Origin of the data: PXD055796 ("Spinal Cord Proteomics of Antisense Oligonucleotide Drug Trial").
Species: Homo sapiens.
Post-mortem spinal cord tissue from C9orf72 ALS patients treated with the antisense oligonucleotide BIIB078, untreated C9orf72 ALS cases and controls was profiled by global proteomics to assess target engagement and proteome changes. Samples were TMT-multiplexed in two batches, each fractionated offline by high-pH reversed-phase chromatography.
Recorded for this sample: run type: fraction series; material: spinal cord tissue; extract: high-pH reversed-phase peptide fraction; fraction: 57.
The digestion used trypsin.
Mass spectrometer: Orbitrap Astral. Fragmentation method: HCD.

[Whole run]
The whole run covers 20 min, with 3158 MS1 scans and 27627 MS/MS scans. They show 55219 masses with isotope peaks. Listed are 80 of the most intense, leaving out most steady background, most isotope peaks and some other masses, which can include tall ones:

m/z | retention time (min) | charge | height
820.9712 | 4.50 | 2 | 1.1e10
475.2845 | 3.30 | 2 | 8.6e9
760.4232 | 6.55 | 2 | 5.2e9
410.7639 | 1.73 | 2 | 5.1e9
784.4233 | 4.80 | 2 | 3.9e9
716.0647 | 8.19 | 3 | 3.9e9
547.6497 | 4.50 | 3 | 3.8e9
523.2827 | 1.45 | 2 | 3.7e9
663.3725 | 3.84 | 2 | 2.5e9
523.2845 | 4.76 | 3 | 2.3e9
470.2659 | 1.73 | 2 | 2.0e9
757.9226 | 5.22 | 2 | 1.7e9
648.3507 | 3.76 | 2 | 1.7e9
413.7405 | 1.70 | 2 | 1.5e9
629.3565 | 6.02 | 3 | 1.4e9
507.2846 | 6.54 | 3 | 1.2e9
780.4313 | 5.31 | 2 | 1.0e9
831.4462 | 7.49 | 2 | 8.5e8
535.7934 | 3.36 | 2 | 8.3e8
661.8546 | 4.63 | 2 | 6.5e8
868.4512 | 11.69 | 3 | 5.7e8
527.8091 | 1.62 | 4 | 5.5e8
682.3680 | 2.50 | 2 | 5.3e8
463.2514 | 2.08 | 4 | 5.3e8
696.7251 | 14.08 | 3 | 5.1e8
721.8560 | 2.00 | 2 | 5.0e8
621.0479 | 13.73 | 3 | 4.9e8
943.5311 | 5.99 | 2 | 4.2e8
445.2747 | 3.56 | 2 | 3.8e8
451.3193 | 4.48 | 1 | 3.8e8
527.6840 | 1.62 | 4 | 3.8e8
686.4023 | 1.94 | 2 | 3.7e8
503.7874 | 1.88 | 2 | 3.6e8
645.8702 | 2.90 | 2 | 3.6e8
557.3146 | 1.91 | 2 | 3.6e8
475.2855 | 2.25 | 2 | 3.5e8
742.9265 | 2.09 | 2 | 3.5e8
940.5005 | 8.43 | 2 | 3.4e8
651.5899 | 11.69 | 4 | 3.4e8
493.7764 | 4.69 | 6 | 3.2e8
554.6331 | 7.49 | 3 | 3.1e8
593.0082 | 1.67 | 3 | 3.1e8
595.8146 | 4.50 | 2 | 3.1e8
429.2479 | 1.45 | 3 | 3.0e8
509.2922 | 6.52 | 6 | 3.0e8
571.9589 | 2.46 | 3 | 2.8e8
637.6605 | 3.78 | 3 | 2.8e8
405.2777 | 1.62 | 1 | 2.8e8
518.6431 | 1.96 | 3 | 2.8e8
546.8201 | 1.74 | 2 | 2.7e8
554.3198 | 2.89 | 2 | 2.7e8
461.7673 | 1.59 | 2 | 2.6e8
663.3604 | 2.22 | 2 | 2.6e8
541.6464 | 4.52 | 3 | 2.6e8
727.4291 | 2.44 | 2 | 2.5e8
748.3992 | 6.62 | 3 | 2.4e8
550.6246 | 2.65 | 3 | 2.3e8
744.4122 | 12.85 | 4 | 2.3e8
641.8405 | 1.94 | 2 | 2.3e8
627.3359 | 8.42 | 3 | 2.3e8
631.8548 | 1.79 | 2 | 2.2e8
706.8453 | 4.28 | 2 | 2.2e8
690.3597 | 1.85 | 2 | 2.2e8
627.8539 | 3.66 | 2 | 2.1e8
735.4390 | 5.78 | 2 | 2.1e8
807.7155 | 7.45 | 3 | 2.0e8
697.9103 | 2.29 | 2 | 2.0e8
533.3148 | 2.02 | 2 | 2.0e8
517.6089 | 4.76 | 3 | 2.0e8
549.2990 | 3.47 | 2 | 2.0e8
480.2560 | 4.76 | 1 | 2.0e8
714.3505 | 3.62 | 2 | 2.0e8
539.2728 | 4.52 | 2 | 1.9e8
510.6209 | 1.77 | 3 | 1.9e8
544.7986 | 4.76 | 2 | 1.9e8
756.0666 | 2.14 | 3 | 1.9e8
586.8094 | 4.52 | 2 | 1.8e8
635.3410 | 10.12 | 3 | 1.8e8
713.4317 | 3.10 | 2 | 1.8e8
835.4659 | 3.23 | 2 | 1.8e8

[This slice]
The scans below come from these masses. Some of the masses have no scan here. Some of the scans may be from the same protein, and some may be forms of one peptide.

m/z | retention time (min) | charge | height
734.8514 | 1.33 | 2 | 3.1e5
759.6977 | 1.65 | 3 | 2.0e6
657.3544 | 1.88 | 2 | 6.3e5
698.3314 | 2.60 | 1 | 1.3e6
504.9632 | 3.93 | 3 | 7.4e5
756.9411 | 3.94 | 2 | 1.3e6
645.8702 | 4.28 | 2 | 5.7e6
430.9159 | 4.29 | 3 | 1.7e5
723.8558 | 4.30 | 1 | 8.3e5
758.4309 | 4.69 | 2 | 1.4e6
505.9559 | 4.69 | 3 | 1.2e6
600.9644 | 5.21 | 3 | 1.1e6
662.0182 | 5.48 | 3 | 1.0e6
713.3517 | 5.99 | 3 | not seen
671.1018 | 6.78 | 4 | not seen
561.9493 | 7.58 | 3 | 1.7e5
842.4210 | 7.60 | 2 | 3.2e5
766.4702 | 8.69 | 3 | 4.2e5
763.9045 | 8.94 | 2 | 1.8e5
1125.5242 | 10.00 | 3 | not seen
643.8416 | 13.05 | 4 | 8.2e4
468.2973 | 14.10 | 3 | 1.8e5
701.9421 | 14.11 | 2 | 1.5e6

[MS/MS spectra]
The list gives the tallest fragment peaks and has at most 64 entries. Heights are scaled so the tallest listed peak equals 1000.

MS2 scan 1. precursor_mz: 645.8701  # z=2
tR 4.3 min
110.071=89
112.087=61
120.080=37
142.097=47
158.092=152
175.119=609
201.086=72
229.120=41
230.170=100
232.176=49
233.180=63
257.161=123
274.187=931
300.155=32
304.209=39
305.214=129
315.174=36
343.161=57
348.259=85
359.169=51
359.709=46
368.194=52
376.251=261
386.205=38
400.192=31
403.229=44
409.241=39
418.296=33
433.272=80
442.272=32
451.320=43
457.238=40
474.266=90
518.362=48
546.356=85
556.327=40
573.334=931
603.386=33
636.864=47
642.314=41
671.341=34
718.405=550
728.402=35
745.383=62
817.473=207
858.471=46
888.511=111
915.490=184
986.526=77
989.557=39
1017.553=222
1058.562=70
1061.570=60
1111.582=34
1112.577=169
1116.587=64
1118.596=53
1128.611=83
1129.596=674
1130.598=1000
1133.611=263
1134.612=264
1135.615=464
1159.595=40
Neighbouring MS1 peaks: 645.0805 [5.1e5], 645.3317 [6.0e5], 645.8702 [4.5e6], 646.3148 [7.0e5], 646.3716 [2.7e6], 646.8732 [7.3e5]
Candidate peptides:
1) (+304.21)-AGLGDVAEVR | 99%
Protein: Glycogen phosphorylase, brain form (PYGB, P11216)
Fragment annotation:
110.071=89 none
112.087=61 imm. R-NH3
120.080=37 none
142.097=47 none
158.092=152 y1-NH3
175.119=609 y1
201.086=72 int. AE
229.120=41 int. EV
230.170=100 none
232.176=49 none
233.180=63 none
257.161=123 y2-NH3
274.187=931 y2
300.155=32 int. VAE
304.209=39 none
305.214=129 whole tag
315.174=36 none
343.161=57 int. GLGD
348.259=85 a1
359.169=51 none
359.709=46 none
368.194=52 none
376.251=261 b1
386.205=38 y3-NH3
400.192=31 none
403.229=44 y3
409.241=39 none
418.296=33 none
433.272=80 b2
442.272=32 none
451.320=43 none
457.238=40 y4-NH3
474.266=90 y4
518.362=48 a3
546.356=85 b3
556.327=40 none
573.334=931 y5
603.386=33 none
636.864=47 parent-H2O 2+
642.314=41 none
671.341=34 y6-NH3
718.405=550 b5
728.402=35 none
745.383=62 y7
817.473=207 b6
858.471=46 y8
888.511=111 b7
915.490=184 y9
986.526=77 none
989.557=39 a8
1017.553=222 b8
1058.562=70 none
1061.570=60 none
1111.582=34 none
1112.577=169 none
1116.587=64 none
1118.596=53 none
1128.611=83 none
1129.596=674 none
1130.598=1000 none
1133.611=263 none
1134.612=264 none
1135.615=464 none
1159.595=40 none

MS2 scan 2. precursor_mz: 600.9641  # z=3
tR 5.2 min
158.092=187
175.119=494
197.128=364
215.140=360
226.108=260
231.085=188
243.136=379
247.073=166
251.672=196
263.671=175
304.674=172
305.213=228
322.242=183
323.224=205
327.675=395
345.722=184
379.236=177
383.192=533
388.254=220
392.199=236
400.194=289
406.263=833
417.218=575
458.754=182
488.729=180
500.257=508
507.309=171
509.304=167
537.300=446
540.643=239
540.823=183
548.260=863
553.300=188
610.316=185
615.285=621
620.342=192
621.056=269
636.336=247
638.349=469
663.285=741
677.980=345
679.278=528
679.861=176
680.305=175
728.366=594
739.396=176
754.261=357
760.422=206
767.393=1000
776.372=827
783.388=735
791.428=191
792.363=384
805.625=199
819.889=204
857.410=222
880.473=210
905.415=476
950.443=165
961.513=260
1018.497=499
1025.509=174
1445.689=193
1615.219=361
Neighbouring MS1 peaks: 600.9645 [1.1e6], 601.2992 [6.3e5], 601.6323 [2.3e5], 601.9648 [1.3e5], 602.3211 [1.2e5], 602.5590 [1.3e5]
Candidate peptides:
1) (+304.21)-TM(+15.99)TELEIDMNQR | 99%
Protein: Ubiquitin carboxyl-terminal hydrolase 5 (USP5, P45974)
Fragment annotation:
158.092=187 y1-NH3
175.119=494 y1
197.128=364 none
215.140=360 none
226.108=260 none
231.085=188 none
243.136=379 none
247.073=166 none
251.672=196 none
263.671=175 none
304.674=172 none
305.213=228 whole tag
322.242=183 none
323.224=205 none
327.675=395 none
345.722=184 none
379.236=177 none
383.192=533 none
388.254=220 none
392.199=236 none
400.194=289 y3-NH3
406.263=833 b1
417.218=575 y3
458.754=182 none
488.729=180 none
500.257=508 none
507.309=171 none
509.304=167 none
537.300=446 none
540.643=239 none
540.823=183 none
548.260=863 y4
553.300=188 b2
610.316=185 none
615.285=621 none
620.342=192 none
621.056=269 none
636.336=247 b3-H2O
638.349=469 none
663.285=741 y5
677.980=345 none
679.278=528 none
679.861=176 none
680.305=175 none
728.366=594 none
739.396=176 none
754.261=357 none
760.422=206 none
767.393=1000 none
776.372=827 y6
783.388=735 b4
791.428=191 none
792.363=384 none
805.625=199 none
819.889=204 none
857.410=222 none
880.473=210 none
905.415=476 y7
950.443=165 none
961.513=260 b6-CH4SO
1018.497=499 y8
1025.509=174 b6
1445.689=193 none
1615.219=361 none

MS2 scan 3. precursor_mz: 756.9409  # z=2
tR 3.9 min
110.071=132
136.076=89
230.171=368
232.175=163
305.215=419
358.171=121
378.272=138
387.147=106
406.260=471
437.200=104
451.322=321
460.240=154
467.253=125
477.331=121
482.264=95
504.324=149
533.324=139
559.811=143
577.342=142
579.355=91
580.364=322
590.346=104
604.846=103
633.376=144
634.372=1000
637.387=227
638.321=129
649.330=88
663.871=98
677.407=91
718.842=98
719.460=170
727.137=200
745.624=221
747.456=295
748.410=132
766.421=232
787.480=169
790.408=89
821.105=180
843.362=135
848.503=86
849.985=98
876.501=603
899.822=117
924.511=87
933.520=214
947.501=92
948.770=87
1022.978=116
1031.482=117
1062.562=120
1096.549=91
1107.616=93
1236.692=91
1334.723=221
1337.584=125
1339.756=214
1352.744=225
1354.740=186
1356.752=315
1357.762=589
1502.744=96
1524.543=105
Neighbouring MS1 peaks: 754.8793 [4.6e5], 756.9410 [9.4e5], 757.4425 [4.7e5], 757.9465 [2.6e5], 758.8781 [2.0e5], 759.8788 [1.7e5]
Candidate peptides:
1) (+304.21)-TVEIEGEK(+304.21) | 99%
Protein: Ras-related protein Rab-33A (RAB33A, Q14088)
Fragment annotation:
110.071=132 none
136.076=89 none
230.171=368 none
232.175=163 none
305.215=419 whole tag
358.171=121 none
378.272=138 a1
387.147=106 none
406.260=471 b1
437.200=104 none
451.322=321 y1
460.240=154 none
467.253=125 none
477.331=121 a2
482.264=95 none
504.324=149 none
533.324=139 none
559.811=143 none
577.342=142 none
579.355=91 none
580.364=322 y2
590.346=104 none
604.846=103 none
633.376=144 none
634.372=1000 b3
637.387=227 y3
638.321=129 none
649.330=88 none
663.871=98 none
677.407=91 none
718.842=98 none
719.460=170 a4
727.137=200 none
745.624=221 none
747.456=295 b4
748.410=132 y4-H2O
766.421=232 y4
787.480=169 none
790.408=89 none
821.105=180 none
843.362=135 none
848.503=86 a5
849.985=98 none
876.501=603 b5
899.822=117 none
924.511=87 none
933.520=214 b6
947.501=92 none
948.770=87 none
1022.978=116 none
1031.482=117 none
1062.562=120 b7
1096.549=91 none
1107.616=93 y7
1236.692=91 none
1334.723=221 none
1337.584=125 none
1339.756=214 none
1352.744=225 none
1354.740=186 none
1356.752=315 none
1357.762=589 none
1502.744=96 none
1524.543=105 none

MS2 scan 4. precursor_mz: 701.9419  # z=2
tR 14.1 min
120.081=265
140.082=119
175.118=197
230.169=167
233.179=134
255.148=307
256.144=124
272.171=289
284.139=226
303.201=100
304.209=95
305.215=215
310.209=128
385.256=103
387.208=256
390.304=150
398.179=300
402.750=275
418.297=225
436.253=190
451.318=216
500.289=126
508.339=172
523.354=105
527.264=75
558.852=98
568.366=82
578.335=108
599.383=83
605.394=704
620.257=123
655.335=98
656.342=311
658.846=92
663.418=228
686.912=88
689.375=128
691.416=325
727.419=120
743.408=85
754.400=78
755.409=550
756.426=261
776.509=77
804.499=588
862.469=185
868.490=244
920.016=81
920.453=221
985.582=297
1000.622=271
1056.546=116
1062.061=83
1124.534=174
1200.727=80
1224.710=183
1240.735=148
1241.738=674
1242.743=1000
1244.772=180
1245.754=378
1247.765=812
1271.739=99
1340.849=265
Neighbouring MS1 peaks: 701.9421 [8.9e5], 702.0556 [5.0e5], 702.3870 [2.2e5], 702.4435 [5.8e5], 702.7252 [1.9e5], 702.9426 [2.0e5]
Candidate peptides:
1) (+304.21)-LC(+57.02)LLLTLPR | 99%
Protein: WD repeat-containing protein 47 (WDR47, O94967)
Fragment annotation:
120.081=265 none
140.082=119 none
175.118=197 y1
230.169=167 none
233.179=134 none
255.148=307 y2-NH3
256.144=124 none
272.171=289 y2
284.139=226 none
303.201=100 none
304.209=95 none
305.215=215 whole tag
310.209=128 none
385.256=103 y3
387.208=256 int. C(+57.02)LL
390.304=150 a1
398.179=300 none
402.750=275 none
418.297=225 b1
436.253=190 none
451.318=216 none
500.289=126 int. C(+57.02)LLL
508.339=172 none
523.354=105 none
527.264=75 none
558.852=98 none
568.366=82 none
578.335=108 b2
599.383=83 y5
605.394=704 none
620.257=123 none
655.335=98 none
656.342=311 none
658.846=92 none
663.418=228 a3
686.912=88 none
689.375=128 none
691.416=325 b3
727.419=120 none
743.408=85 none
754.400=78 none
755.409=550 none
756.426=261 none
776.509=77 none
804.499=588 b4
862.469=185 none
868.490=244 none
920.016=81 none
920.453=221 none
985.582=297 y8
1000.622=271 b6-H2O
1056.546=116 none
1062.061=83 none
1124.534=174 none
1200.727=80 none
1224.710=183 none
1240.735=148 none
1241.738=674 none
1242.743=1000 none
1244.772=180 none
1245.754=378 none
1247.765=812 none
1271.739=99 none
1340.849=265 none

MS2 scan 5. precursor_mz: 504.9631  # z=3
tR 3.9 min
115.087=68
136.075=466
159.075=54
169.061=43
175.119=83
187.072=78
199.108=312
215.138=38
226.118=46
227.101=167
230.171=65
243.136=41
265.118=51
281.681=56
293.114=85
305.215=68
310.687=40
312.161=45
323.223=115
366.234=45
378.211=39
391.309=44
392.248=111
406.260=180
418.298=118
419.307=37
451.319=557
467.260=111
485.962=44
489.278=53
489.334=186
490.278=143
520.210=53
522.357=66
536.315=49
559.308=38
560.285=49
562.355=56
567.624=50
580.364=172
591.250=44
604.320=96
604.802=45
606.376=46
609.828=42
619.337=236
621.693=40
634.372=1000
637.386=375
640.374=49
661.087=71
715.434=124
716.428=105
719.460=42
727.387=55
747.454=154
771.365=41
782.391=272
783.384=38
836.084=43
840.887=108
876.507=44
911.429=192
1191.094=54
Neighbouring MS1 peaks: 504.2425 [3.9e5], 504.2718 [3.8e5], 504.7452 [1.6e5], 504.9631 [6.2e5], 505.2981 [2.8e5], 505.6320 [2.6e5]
Same neutral mass as scan 3, in a different charge state and at about the same time. Shared peaks include scan 3's b1, b3, b4, b5, y1, y2 and y3.
Candidate peptides:
1) (+304.21)-TVEIEGEK(+304.21) | 99%
Protein: Ras-related protein Rab-33A (RAB33A, Q14088)
Fragment annotation:
115.087=68 none
136.075=466 none
159.075=54 none
169.061=43 none
175.119=83 none
187.072=78 none
199.108=312 none
215.138=38 none
226.118=46 none
227.101=167 none
230.171=65 none
243.136=41 none
265.118=51 none
281.681=56 y2-H2O 2+
293.114=85 none
305.215=68 whole tag
310.687=40 y3-NH3 2+
312.161=45 none
323.223=115 none
366.234=45 none
378.211=39 none
391.309=44 none
392.248=111 none
406.260=180 b1
418.298=118 none
419.307=37 none
451.319=557 y1
467.260=111 none
485.962=44 none
489.278=53 none
489.334=186 none
490.278=143 none
520.210=53 none
522.357=66 none
536.315=49 none
559.308=38 none
560.285=49 none
562.355=56 y2-H2O
567.624=50 none
580.364=172 y2
591.250=44 none
604.320=96 none
604.802=45 none
606.376=46 a3
609.828=42 none
619.337=236 none
621.693=40 none
634.372=1000 b3
637.386=375 y3
640.374=49 none
661.087=71 none
715.434=124 none
716.428=105 none
719.460=42 a4
727.387=55 none
747.454=154 b4
771.365=41 none
782.391=272 none
783.384=38 none
836.084=43 none
840.887=108 none
876.507=44 b5
911.429=192 none
1191.094=54 none

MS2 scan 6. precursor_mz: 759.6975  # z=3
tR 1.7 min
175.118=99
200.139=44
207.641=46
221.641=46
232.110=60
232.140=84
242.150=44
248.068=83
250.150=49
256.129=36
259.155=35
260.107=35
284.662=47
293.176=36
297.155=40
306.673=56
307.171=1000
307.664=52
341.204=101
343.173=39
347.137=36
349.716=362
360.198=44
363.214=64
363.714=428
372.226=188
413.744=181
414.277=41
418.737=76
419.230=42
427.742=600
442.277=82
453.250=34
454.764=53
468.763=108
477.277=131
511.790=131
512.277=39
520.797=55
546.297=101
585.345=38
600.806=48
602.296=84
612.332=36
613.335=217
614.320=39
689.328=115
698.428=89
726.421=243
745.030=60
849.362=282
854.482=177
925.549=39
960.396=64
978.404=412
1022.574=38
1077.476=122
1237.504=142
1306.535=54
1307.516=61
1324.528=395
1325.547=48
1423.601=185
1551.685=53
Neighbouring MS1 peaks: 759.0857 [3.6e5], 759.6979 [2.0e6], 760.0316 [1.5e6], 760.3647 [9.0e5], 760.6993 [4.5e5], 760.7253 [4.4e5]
Candidate peptides:
1) (+304.21)-HGNIQVSC(+57.02)VEC(+57.02)SNQQGR | 99%
Protein: DmX-like protein 2 (DMXL2, Q8TDJ6)
Fragment annotation:
175.118=99 y1
200.139=44 none
207.641=46 none
221.641=46 b1 2+
232.110=60 int. C(+57.02)V-CO
232.140=84 y2
242.150=44 int. IQ
248.068=83 int. SC(+57.02)
250.150=49 b2 2+
256.129=36 none
259.155=35 none
260.107=35 int. C(+57.02)V
284.662=47 none
293.176=36 none
297.155=40 none
306.673=56 none
307.171=1000 b3 2+
307.664=52 none
341.204=101 none
343.173=39 y3-NH3
347.137=36 int. VSC(+57.02)
349.716=362 none
360.198=44 y3
363.214=64 none
363.714=428 b4 2+
372.226=188 none
413.744=181 none
414.277=41 a1
418.737=76 b5-H2O 2+
419.230=42 b5-NH3 2+
427.742=600 b5 2+
442.277=82 b1
453.250=34 none
454.764=53 none
468.763=108 b6-NH3 2+
477.277=131 b6 2+
511.790=131 b7-H2O 2+
512.277=39 b7-NH3 2+
520.797=55 b7 2+
546.297=101 none
585.345=38 a3
600.806=48 b8 2+
602.296=84 y5
612.332=36 none
613.335=217 b3
614.320=39 none
689.328=115 y6
698.428=89 a4
726.421=243 b4
745.030=60 none
849.362=282 y7
854.482=177 b5
925.549=39 none
960.396=64 y8-H2O
978.404=412 y8
1022.574=38 b7-H2O
1077.476=122 y9
1237.504=142 y10
1306.535=54 y11-H2O
1307.516=61 y11-NH3
1324.528=395 y11
1325.547=48 none
1423.601=185 y12
1551.685=53 none

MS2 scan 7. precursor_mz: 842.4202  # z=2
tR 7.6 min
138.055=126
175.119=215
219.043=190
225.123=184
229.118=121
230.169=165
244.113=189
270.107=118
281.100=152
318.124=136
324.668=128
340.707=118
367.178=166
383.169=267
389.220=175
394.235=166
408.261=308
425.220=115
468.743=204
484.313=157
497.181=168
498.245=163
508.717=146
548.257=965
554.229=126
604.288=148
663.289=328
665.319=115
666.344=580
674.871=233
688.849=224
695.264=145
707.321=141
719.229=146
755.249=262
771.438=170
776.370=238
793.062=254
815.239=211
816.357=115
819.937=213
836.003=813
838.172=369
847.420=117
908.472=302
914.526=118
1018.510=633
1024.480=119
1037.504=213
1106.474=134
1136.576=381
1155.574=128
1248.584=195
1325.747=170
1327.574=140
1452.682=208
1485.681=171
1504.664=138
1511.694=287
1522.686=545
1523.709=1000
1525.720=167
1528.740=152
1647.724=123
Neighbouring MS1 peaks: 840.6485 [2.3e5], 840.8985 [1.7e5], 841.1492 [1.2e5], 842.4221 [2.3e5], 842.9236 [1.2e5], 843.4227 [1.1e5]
Compared with scan 2, this peptide measures about 117.04 Da lighter. The peaks in common include that scan's y1, y4, y5, y6 and y8. Shifted by that mass: scan 2's b4 to 666.34 (b3 here), b6 to 908.47 (b5 here).
Candidate peptides:
1) (+304.21)-MTELEIDMNQR | 99%
Protein: Ubiquitin carboxyl-terminal hydrolase 5 (USP5, P45974)
Fragment annotation:
138.055=126 none
175.119=215 y1
219.043=190 none
225.123=184 none
229.118=121 none
230.169=165 none
244.113=189 none
270.107=118 none
281.100=152 none
318.124=136 none
324.668=128 none
340.707=118 none
367.178=166 none
383.169=267 none
389.220=175 none
394.235=166 none
408.261=308 a1
425.220=115 none
468.743=204 none
484.313=157 none
497.181=168 none
498.245=163 none
508.717=146 none
548.257=965 y4
554.229=126 none
604.288=148 none
663.289=328 y5
665.319=115 none
666.344=580 b3
674.871=233 none
688.849=224 none
695.264=145 none
707.321=141 none
719.229=146 none
755.249=262 none
771.438=170 none
776.370=238 y6
793.062=254 none
815.239=211 none
816.357=115 none
819.937=213 none
836.003=813 none
838.172=369 none
847.420=117 none
908.472=302 b5
914.526=118 none
1018.510=633 y8
1024.480=119 none
1037.504=213 none
1106.474=134 none
1136.576=381 b7
1155.574=128 none
1248.584=195 y10
1325.747=170 none
1327.574=140 none
1452.682=208 none
1485.681=171 none
1504.664=138 none
1511.694=287 none
1522.686=545 none
1523.709=1000 none
1525.720=167 none
1528.740=152 none
1647.724=123 none

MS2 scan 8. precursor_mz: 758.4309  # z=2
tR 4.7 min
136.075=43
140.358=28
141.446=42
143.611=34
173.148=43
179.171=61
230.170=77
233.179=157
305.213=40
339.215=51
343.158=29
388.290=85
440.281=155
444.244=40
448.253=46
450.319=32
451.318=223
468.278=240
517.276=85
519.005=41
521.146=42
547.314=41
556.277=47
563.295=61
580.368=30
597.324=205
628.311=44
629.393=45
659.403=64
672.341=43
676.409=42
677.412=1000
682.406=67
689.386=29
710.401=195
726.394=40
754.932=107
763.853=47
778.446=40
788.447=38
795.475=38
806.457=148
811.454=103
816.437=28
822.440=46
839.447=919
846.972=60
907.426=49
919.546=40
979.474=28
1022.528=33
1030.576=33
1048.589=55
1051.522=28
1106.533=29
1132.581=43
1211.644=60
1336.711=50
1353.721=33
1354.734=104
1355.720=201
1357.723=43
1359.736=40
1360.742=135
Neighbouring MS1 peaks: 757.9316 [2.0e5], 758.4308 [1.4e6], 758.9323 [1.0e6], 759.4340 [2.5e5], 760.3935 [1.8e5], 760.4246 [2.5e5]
Candidate peptides:
1) (+304.21)-YELEPEK(+304.21) | 99%
Protein: Glycogen phosphorylase, brain form (PYGB, P11216)
Fragment annotation:
136.075=43 imm. Y
140.358=28 none
141.446=42 none
143.611=34 none
173.148=43 none
179.171=61 none
230.170=77 none
233.179=157 none
305.213=40 whole tag
339.215=51 none
343.158=29 none
388.290=85 none
440.281=155 a1
444.244=40 none
448.253=46 none
450.319=32 none
451.318=223 y1
468.278=240 b1
517.276=85 none
519.005=41 none
521.146=42 none
547.314=41 none
556.277=47 none
563.295=61 none
580.368=30 y2
597.324=205 b2
628.311=44 none
629.393=45 none
659.403=64 y3-H2O
672.341=43 none
676.409=42 none
677.412=1000 y3
682.406=67 a3
689.386=29 none
710.401=195 b3
726.394=40 none
754.932=107 none
763.853=47 none
778.446=40 none
788.447=38 y4-H2O
795.475=38 none
806.457=148 y4
811.454=103 a4
816.437=28 none
822.440=46 none
839.447=919 b4
846.972=60 none
907.426=49 none
919.546=40 y5
979.474=28 none
1022.528=33 none
1030.576=33 y6-H2O
1048.589=55 y6
1051.522=28 none
1106.533=29 none
1132.581=43 none
1211.644=60 none
1336.711=50 none
1353.721=33 none
1354.734=104 none
1355.720=201 none
1357.723=43 none
1359.736=40 none
1360.742=135 none

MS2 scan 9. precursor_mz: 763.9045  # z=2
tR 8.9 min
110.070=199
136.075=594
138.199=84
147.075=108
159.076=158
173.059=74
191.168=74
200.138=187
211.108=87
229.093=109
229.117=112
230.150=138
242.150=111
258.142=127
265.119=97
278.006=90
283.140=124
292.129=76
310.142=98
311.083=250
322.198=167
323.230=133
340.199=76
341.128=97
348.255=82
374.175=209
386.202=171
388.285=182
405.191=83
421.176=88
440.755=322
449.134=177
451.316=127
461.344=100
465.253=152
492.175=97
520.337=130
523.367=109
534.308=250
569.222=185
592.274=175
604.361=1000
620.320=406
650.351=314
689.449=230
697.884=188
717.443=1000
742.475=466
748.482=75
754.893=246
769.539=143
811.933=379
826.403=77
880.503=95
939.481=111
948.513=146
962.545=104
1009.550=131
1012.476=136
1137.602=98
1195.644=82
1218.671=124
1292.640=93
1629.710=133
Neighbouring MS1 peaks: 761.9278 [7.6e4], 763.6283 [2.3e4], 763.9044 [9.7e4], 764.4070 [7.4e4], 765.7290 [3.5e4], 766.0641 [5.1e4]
Candidate peptides:
1) (+304.21)-AIDIYEQVGTN | 95%
Protein: Alpha-soluble NSF attachment protein (NAPA, P54920)
Fragment annotation:
110.070=199 none
136.075=594 imm. Y
138.199=84 none
147.075=108 none
159.076=158 none
173.059=74 none
191.168=74 none
200.138=187 none
211.108=87 none
229.093=109 none
229.117=112 none
230.150=138 none
242.150=111 none
258.142=127 int. VGT
265.119=97 none
278.006=90 none
283.140=124 none
292.129=76 none
310.142=98 none
311.083=250 none
322.198=167 none
323.230=133 none
340.199=76 none
341.128=97 none
348.255=82 a1
374.175=209 none
386.202=171 int. QVGT
388.285=182 none
405.191=83 none
421.176=88 none
440.755=322 none
449.134=177 none
451.316=127 none
461.344=100 a2
465.253=152 none
492.175=97 none
520.337=130 none
523.367=109 none
534.308=250 none
569.222=185 none
592.274=175 none
604.361=1000 b3
620.320=406 none
650.351=314 none
689.449=230 a4
697.884=188 none
717.443=1000 b4
742.475=466 none
748.482=75 none
754.893=246 parent-H2O 2+
769.539=143 none
811.933=379 none
826.403=77 none
880.503=95 b5
939.481=111 none
948.513=146 none
962.545=104 none
1009.550=131 b6
1012.476=136 none
1137.602=98 b7
1195.644=82 none
1218.671=124 b8-H2O
1292.640=93 none
1629.710=133 none

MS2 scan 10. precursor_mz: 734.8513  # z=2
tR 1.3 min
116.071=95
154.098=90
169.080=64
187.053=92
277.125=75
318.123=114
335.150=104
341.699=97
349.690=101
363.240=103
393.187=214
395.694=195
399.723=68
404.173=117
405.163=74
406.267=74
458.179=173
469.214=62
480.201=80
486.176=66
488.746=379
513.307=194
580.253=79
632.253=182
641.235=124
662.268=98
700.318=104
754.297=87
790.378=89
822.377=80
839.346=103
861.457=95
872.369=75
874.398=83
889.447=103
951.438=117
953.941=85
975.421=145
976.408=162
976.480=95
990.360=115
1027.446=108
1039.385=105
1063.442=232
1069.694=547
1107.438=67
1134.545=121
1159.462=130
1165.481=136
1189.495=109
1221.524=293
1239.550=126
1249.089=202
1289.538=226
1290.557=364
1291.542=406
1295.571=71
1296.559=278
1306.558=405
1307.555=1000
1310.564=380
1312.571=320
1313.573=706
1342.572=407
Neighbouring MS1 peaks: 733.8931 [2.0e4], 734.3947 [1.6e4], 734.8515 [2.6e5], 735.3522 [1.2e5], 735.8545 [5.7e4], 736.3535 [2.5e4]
Candidate peptides:
1) (+304.21)-TSHC(+57.02)VSASC(+57.02)R | 99%
Protein: NAD-dependent protein deacetylase sirtuin-2 (SIRT2, Q8IXJ6)
Fragment annotation:
116.071=95 none
154.098=90 none
169.080=64 none
187.053=92 none
277.125=75 none
318.123=114 y2-NH3
335.150=104 y2
341.699=97 none
349.690=101 none
363.240=103 none
393.187=214 none
395.694=195 none
399.723=68 none
404.173=117 y3-H2O
405.163=74 y3-NH3
406.267=74 b1
458.179=173 none
469.214=62 none
480.201=80 y8-NH3 2+
486.176=66 none
488.746=379 b6 2+
513.307=194 none
580.253=79 y5
632.253=182 none
641.235=124 none
662.268=98 none
700.318=104 none
754.297=87 none
790.378=89 b4
822.377=80 none
839.346=103 y7
861.457=95 a5
872.369=75 none
874.398=83 none
889.447=103 b5
951.438=117 none
953.941=85 none
975.421=145 none
976.408=162 y8
976.480=95 b6
990.360=115 none
1027.446=108 none
1039.385=105 none
1063.442=232 y9
1069.694=547 none
1107.438=67 none
1134.545=121 b8
1159.462=130 none
1165.481=136 none
1189.495=109 none
1221.524=293 none
1239.550=126 none
1249.089=202 none
1289.538=226 none
1290.557=364 none
1291.542=406 none
1295.571=71 none
1296.559=278 none
1306.558=405 none
1307.555=1000 none
1310.564=380 none
1312.571=320 none
1313.573=706 none
1342.572=407 none

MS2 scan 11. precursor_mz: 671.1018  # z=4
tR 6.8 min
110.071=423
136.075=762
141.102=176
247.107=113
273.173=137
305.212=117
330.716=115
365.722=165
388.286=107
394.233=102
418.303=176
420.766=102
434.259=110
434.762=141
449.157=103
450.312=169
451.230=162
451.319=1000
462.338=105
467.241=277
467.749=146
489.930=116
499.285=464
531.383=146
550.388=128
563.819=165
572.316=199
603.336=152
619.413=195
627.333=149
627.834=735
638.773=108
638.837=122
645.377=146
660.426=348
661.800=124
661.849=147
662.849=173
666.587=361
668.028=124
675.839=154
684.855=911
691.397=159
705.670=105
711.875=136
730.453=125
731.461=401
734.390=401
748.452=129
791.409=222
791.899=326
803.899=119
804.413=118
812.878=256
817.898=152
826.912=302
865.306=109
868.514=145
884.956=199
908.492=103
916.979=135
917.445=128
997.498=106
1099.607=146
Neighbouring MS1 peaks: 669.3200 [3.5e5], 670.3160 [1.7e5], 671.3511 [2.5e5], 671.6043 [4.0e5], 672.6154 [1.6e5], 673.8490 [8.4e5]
Candidate peptides:
1) (+304.21)-LLEAHEEQNVDSYTES(-18.01)VK(+304.21) | 85%
Protein: Alpha-soluble NSF attachment protein (NAPA, P54920)
Fragment annotation:
110.071=423 imm. H
136.075=762 imm. Y
141.102=176 none
247.107=113 none
273.173=137 none
305.212=117 whole tag
330.716=115 none
365.722=165 y4-H2O 2+
388.286=107 none
394.233=102 none
418.303=176 b1
420.766=102 none
434.259=110 none
434.762=141 b5 2+
449.157=103 none
450.312=169 none
451.230=162 int. LEAH
451.319=1000 y1
462.338=105 none
467.241=277 none
467.749=146 none
489.930=116 none
499.285=464 b6 2+
531.383=146 b2
550.388=128 y2
563.819=165 none
572.316=199 none
603.336=152 none
619.413=195 y3
627.333=149 none
627.834=735 b8 2+
638.773=108 none
638.837=122 none
645.377=146 none
660.426=348 b3
661.800=124 none
661.849=147 none
662.849=173 none
666.587=361 none
668.028=124 none
675.839=154 none
684.855=911 b9 2+
691.397=159 none
705.670=105 none
711.875=136 none
730.453=125 y4-H2O
731.461=401 b4
734.390=401 b10 2+
748.452=129 y4
791.409=222 none
791.899=326 b11 2+
803.899=119 none
804.413=118 none
812.878=256 none
817.898=152 none
826.912=302 b12-NH3 2+
865.306=109 none
868.514=145 b5
884.956=199 none
908.492=103 none
916.979=135 none
917.445=128 none
997.498=106 none
1099.607=146 y7

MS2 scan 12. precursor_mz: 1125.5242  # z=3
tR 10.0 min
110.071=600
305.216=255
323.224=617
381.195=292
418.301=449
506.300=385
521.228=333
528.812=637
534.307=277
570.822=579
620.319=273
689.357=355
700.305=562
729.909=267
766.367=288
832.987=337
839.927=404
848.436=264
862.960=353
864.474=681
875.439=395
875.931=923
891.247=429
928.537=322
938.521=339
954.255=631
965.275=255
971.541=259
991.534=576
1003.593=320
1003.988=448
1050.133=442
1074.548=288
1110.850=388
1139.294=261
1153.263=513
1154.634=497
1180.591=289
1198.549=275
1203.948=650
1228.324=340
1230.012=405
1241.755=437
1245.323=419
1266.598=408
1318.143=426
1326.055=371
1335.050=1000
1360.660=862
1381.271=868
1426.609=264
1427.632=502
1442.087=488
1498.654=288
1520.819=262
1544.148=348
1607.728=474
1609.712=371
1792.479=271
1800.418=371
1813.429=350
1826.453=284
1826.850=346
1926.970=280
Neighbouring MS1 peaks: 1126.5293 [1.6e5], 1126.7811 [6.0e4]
Candidate peptides:
1) (+304.21)-NIIEATHMYDNAAEAC(+57.02)STTEEVFNSPR | 60%
Protein: Rho GTPase-activating protein 35 (ARHGAP35, Q9NRY4), if the peptide is right
Fragment annotation:
110.071=600 imm. H
305.216=255 whole tag
323.224=617 none
381.195=292 none
418.301=449 none
506.300=385 none
521.228=333 none
528.812=637 none
534.307=277 none
570.822=579 none
620.319=273 y5
689.357=355 b9 2+
700.305=562 none
729.909=267 none
766.367=288 none
832.987=337 none
839.927=404 none
848.436=264 y7
862.960=353 none
864.474=681 none
875.439=395 none
875.931=923 none
891.247=429 none
928.537=322 b6-H2O
938.521=339 none
954.255=631 none
965.275=255 none
971.541=259 none
991.534=576 none
1003.593=320 none
1003.988=448 none
1050.133=442 none
1074.548=288 none
1110.850=388 none
1139.294=261 none
1153.263=513 none
1154.634=497 none
1180.591=289 none
1198.549=275 none
1203.948=650 none
1228.324=340 none
1230.012=405 none
1241.755=437 none
1245.323=419 none
1266.598=408 y11
1318.143=426 none
1326.055=371 none
1335.050=1000 none
1360.660=862 none
1381.271=868 none
1426.609=264 y12
1427.632=502 none
1442.087=488 none
1498.654=288 none
1520.819=262 none
1544.148=348 none
1607.728=474 none
1609.712=371 none
1792.479=271 none
1800.418=371 none
1813.429=350 none
1826.453=284 none
1826.850=346 none
1926.970=280 none

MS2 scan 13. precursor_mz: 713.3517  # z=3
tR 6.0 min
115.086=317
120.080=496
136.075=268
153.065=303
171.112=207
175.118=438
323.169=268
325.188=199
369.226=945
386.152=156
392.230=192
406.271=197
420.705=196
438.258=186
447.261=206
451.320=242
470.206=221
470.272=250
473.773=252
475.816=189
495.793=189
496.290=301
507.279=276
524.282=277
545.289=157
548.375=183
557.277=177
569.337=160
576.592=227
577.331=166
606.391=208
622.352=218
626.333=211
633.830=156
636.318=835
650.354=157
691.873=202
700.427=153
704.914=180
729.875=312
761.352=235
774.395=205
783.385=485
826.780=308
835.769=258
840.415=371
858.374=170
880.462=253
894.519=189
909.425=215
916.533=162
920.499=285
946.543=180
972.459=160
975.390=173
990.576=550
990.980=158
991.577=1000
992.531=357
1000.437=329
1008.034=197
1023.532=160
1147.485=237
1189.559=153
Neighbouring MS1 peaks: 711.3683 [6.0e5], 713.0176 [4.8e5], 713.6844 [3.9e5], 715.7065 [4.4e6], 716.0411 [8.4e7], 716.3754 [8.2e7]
Candidate peptides:
1) (+304.21)-SDEFGC(+57.02)M(+15.99)PPQVVTPPR via the M+1 peak | 99%
Protein: Basement membrane-specific heparan sulfate proteoglycan core protein (HSPG2, P98160)
Fragment annotation:
115.086=317 none
120.080=496 imm. F
136.075=268 none
153.065=303 none
171.112=207 none
175.118=438 y1
323.169=268 none
325.188=199 int. PQV
369.226=945 y3
386.152=156 none
392.230=192 none
406.271=197 none
420.705=196 none
438.258=186 y8-H2O 2+
447.261=206 y8 2+
451.320=242 none
470.206=221 int. M(+15.99)PPQ
470.272=250 y4
473.773=252 none
475.816=189 none
495.793=189 y9 2+
496.290=301 y9 2+ M+1
507.279=276 b2
524.282=277 none
545.289=157 none
548.375=183 none
557.277=177 none
569.337=160 y5
576.592=227 none
577.331=166 none
606.391=208 none
622.352=218 none
626.333=211 none
633.830=156 none
636.318=835 b3
650.354=157 none
691.873=202 none
700.427=153 none
704.914=180 none
729.875=312 none
761.352=235 none
774.395=205 none
783.385=485 b4
826.780=308 none
835.769=258 none
840.415=371 b5
858.374=170 none
880.462=253 none
894.519=189 none
909.425=215 none
916.533=162 none
920.499=285 none
946.543=180 none
972.459=160 none
975.390=173 none
990.576=550 y9
990.980=158 none
991.577=1000 y9 M+1
992.531=357 none
1000.437=329 b6
1008.034=197 none
1023.532=160 none
1147.485=237 b7
1189.559=153 none

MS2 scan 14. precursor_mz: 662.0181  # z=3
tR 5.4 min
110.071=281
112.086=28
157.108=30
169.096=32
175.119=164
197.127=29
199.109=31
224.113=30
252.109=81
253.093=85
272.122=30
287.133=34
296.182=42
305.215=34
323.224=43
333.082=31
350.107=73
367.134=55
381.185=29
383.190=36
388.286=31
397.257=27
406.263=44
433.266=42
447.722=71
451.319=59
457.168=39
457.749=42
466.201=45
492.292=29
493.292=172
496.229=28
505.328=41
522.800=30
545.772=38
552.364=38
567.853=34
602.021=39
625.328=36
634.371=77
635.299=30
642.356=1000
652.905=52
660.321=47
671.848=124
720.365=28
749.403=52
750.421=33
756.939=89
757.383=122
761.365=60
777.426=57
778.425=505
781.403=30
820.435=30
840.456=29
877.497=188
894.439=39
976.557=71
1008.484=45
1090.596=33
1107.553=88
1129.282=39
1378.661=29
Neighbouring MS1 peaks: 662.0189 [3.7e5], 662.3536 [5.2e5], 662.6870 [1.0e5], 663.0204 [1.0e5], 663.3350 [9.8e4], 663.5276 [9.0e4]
Candidate peptides:
1) (+304.21)-TSIGDVVNHDPVVGDR | 99%
Protein: Glycogen phosphorylase, brain form (PYGB, P11216)
Fragment annotation:
110.071=281 imm. H
112.086=28 imm. R-NH3
157.108=30 y1-H2O
169.096=32 none
175.119=164 y1
197.127=29 int. PV
199.109=31 none
224.113=30 int. NH-CO
252.109=81 int. NH
253.093=85 int. HD
272.122=30 int. GDV
287.133=34 none
296.182=42 none
305.215=34 whole tag
323.224=43 none
333.082=31 none
350.107=73 none
367.134=55 int. NHD
381.185=29 none
383.190=36 none
388.286=31 none
397.257=27 none
406.263=44 b1
433.266=42 none
447.722=71 y8 2+
451.319=59 none
457.168=39 none
457.749=42 none
466.201=45 int. VNHD
492.292=29 none
493.292=172 b2
496.229=28 y9-NH3 2+
505.328=41 none
522.800=30 none
545.772=38 y10-NH3 2+
552.364=38 none
567.853=34 none
602.021=39 none
625.328=36 y6-NH3
634.371=77 none
635.299=30 none
642.356=1000 y6
652.905=52 none
660.321=47 none
671.848=124 b10 2+
720.365=28 b11 2+
749.403=52 none
750.421=33 none
756.939=89 none
757.383=122 y7
761.365=60 none
777.426=57 none
778.425=505 b5
781.403=30 none
820.435=30 none
840.456=29 none
877.497=188 b6
894.439=39 y8
976.557=71 b7
1008.484=45 y9
1090.596=33 b8
1107.553=88 y10
1129.282=39 none
1378.661=29 y13

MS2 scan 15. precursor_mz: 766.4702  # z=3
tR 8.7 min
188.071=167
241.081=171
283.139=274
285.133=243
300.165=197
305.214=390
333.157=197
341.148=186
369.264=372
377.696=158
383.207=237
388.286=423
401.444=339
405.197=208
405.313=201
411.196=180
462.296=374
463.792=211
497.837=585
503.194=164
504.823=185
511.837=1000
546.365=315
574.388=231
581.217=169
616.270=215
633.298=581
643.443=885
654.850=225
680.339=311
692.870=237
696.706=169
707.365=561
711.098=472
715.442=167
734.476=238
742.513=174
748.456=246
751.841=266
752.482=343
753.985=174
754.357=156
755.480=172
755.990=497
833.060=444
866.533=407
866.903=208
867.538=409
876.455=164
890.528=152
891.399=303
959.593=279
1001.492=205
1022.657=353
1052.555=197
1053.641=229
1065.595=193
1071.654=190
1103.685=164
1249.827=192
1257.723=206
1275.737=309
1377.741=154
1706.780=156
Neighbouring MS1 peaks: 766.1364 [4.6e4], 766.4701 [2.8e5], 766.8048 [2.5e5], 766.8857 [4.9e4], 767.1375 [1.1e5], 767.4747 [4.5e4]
Candidate peptides:
1) (+304.21)-K(+304.21)WVPIK(+304.21)PGQQGF | 65%
Protein: Ena/VASP-like protein (EVL, Q9UI08), if the peptide is right
Fragment annotation:
188.071=167 none
241.081=171 none
283.139=274 int. PGQ
285.133=243 none
300.165=197 none
305.214=390 whole tag
333.157=197 y3-H2O
341.148=186 none
369.264=372 b1 2+
377.696=158 none
383.207=237 int. WVP
388.286=423 none
401.444=339 none
405.197=208 none
405.313=201 none
411.196=180 int. PGQQ
462.296=374 b2 2+
463.792=211 none
497.837=585 none
503.194=164 none
504.823=185 none
511.837=1000 b3 2+
546.365=315 none
574.388=231 none
581.217=169 none
616.270=215 y6-NH3
633.298=581 y6
643.443=885 int. PIK(+304.21)
654.850=225 none
680.339=311 none
692.870=237 none
696.706=169 none
707.365=561 none
711.098=472 none
715.442=167 int. K(+304.21)PGQ
734.476=238 none
742.513=174 int. VPIK(+304.21)
748.456=246 none
751.841=266 none
752.482=343 none
753.985=174 none
754.357=156 none
755.480=172 none
755.990=497 none
833.060=444 b6 2+
866.533=407 none
866.903=208 none
867.538=409 none
876.455=164 none
890.528=152 none
891.399=303 none
959.593=279 none
1001.492=205 none
1022.657=353 b3
1052.555=197 none
1053.641=229 none
1065.595=193 y7
1071.654=190 none
1103.685=164 none
1249.827=192 none
1257.723=206 none
1275.737=309 y9
1377.741=154 none
1706.780=156 none

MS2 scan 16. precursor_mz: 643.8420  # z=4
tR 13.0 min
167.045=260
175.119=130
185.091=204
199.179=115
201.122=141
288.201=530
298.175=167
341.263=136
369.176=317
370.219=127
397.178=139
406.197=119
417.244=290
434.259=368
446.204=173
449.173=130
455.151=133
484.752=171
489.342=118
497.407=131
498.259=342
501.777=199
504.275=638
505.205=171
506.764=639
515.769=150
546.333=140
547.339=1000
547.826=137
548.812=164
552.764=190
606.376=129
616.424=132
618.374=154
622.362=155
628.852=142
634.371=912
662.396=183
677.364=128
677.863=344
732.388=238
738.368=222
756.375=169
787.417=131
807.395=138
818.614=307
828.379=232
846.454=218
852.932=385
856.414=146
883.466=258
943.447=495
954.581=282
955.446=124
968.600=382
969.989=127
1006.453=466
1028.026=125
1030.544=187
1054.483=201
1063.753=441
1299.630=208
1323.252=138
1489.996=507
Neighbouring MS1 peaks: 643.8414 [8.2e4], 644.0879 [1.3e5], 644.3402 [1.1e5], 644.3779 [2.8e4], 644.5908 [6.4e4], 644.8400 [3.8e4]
Candidate peptides:
1) (+304.21)-EISPDT(-18.01)TLLDLQNNDISELR | 40%
2) (+304.21)-EISPDTT(-18.01)LLDLQNNDISELR | 40%
Too few site-determining ions to place the modification firmly.
Protein: Biglycan (BGN, P21810), if the peptide is right
Fragment annotation, taking the likeliest candidate:
167.045=260 none
175.119=130 y1
185.091=204 none
199.179=115 none
201.122=141 none
288.201=530 y2
298.175=167 int. ISP
341.263=136 none
369.176=317 none
370.219=127 none
397.178=139 none
406.197=119 none
417.244=290 y3
434.259=368 b1
446.204=173 none
449.173=130 none
455.151=133 none
484.752=171 none
489.342=118 none
497.407=131 none
498.259=342 none
501.777=199 none
504.275=638 y4
505.205=171 none
506.764=639 none
515.769=150 none
546.333=140 none
547.339=1000 b2
547.826=137 none
548.812=164 none
552.764=190 none
606.376=129 a3
616.424=132 none
618.374=154 none
622.362=155 none
628.852=142 none
634.371=912 b3
662.396=183 none
677.364=128 none
677.863=344 none
732.388=238 y6
738.368=222 none
756.375=169 none
787.417=131 none
807.395=138 none
818.614=307 none
828.379=232 none
846.454=218 b5
852.932=385 none
856.414=146 none
883.466=258 none
943.447=495 y8-NH3
954.581=282 none
955.446=124 none
968.600=382 none
969.989=127 y17 2+
1006.453=466 none
1028.026=125 none
1030.544=187 b7
1054.483=201 none
1063.753=441 none
1299.630=208 y11-NH3
1323.252=138 none
1489.996=507 none

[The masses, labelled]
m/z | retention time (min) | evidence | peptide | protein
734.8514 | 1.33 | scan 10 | (+304.21)-TSHC(+57.02)VSASC(+57.02)R | SIRT2
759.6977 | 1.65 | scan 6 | (+304.21)-HGNIQVSC(+57.02)VEC(+57.02)SNQQGR | DMXL2
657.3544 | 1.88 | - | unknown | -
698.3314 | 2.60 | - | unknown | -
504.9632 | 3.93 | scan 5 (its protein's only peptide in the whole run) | (+304.21)-TVEIEGEK(+304.21) | RAB33A (rests on one peptide)
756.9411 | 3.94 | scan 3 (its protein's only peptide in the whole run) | (+304.21)-TVEIEGEK(+304.21) | RAB33A (rests on one peptide)
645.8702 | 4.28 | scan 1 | (+304.21)-AGLGDVAEVR | PYGB
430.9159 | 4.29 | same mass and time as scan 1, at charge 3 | (+304.21)-AGLGDVAEVR | PYGB
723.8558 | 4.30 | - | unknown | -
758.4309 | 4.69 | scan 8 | (+304.21)-YELEPEK(+304.21) | PYGB
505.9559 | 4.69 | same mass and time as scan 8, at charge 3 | (+304.21)-YELEPEK(+304.21) | PYGB
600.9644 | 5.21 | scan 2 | (+304.21)-TM(+15.99)TELEIDMNQR | USP5
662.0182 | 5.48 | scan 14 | (+304.21)-TSIGDVVNHDPVVGDR | PYGB
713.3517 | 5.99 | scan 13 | (+304.21)-SDEFGC(+57.02)M(+15.99)PPQVVTPPR via the M+1 peak | HSPG2
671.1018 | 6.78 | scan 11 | (+304.21)-LLEAHEEQNVDSYTES(-18.01)VK(+304.21) | NAPA
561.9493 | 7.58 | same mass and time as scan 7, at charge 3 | (+304.21)-MTELEIDMNQR | USP5
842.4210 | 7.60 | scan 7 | (+304.21)-MTELEIDMNQR | USP5
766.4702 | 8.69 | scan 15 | (+304.21)-K(+304.21)WVPIK(+304.21)PGQQGF (uncertain) | EVL, if the peptide is right
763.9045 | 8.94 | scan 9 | (+304.21)-AIDIYEQVGTN | NAPA
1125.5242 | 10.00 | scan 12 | (+304.21)-NIIEATHMYDNAAEAC(+57.02)STTEEVFNSPR (uncertain) | ARHGAP35, if the peptide is right
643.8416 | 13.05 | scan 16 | (+304.21)-EISPDT(-18.01)TLLDLQNNDISELR (only a guess) | BGN, if the peptide is right
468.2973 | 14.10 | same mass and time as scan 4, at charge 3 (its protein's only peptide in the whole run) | (+304.21)-LC(+57.02)LLLTLPR | WDR47 (rests on one peptide)
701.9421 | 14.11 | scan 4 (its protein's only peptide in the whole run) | (+304.21)-LC(+57.02)LLLTLPR | WDR47 (rests on one peptide)

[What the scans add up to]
- Scans 1, 8 and 14: 3 peptides of Glycogen phosphorylase, brain form (PYGB, P11216). These scans cover residues 20-29, 473-479 and 625-640 of its 843 residues.
- Scans 2 and 7: 2 peptides of Ubiquitin carboxyl-terminal hydrolase 5 (USP5, P45974). These scans cover residues 292-303 of its 858 residues.
- Scans 9 and 11: 2 peptides of Alpha-soluble NSF attachment protein (NAPA, P54920). These scans cover residues 181-191 and 247-264 of its 295 residues.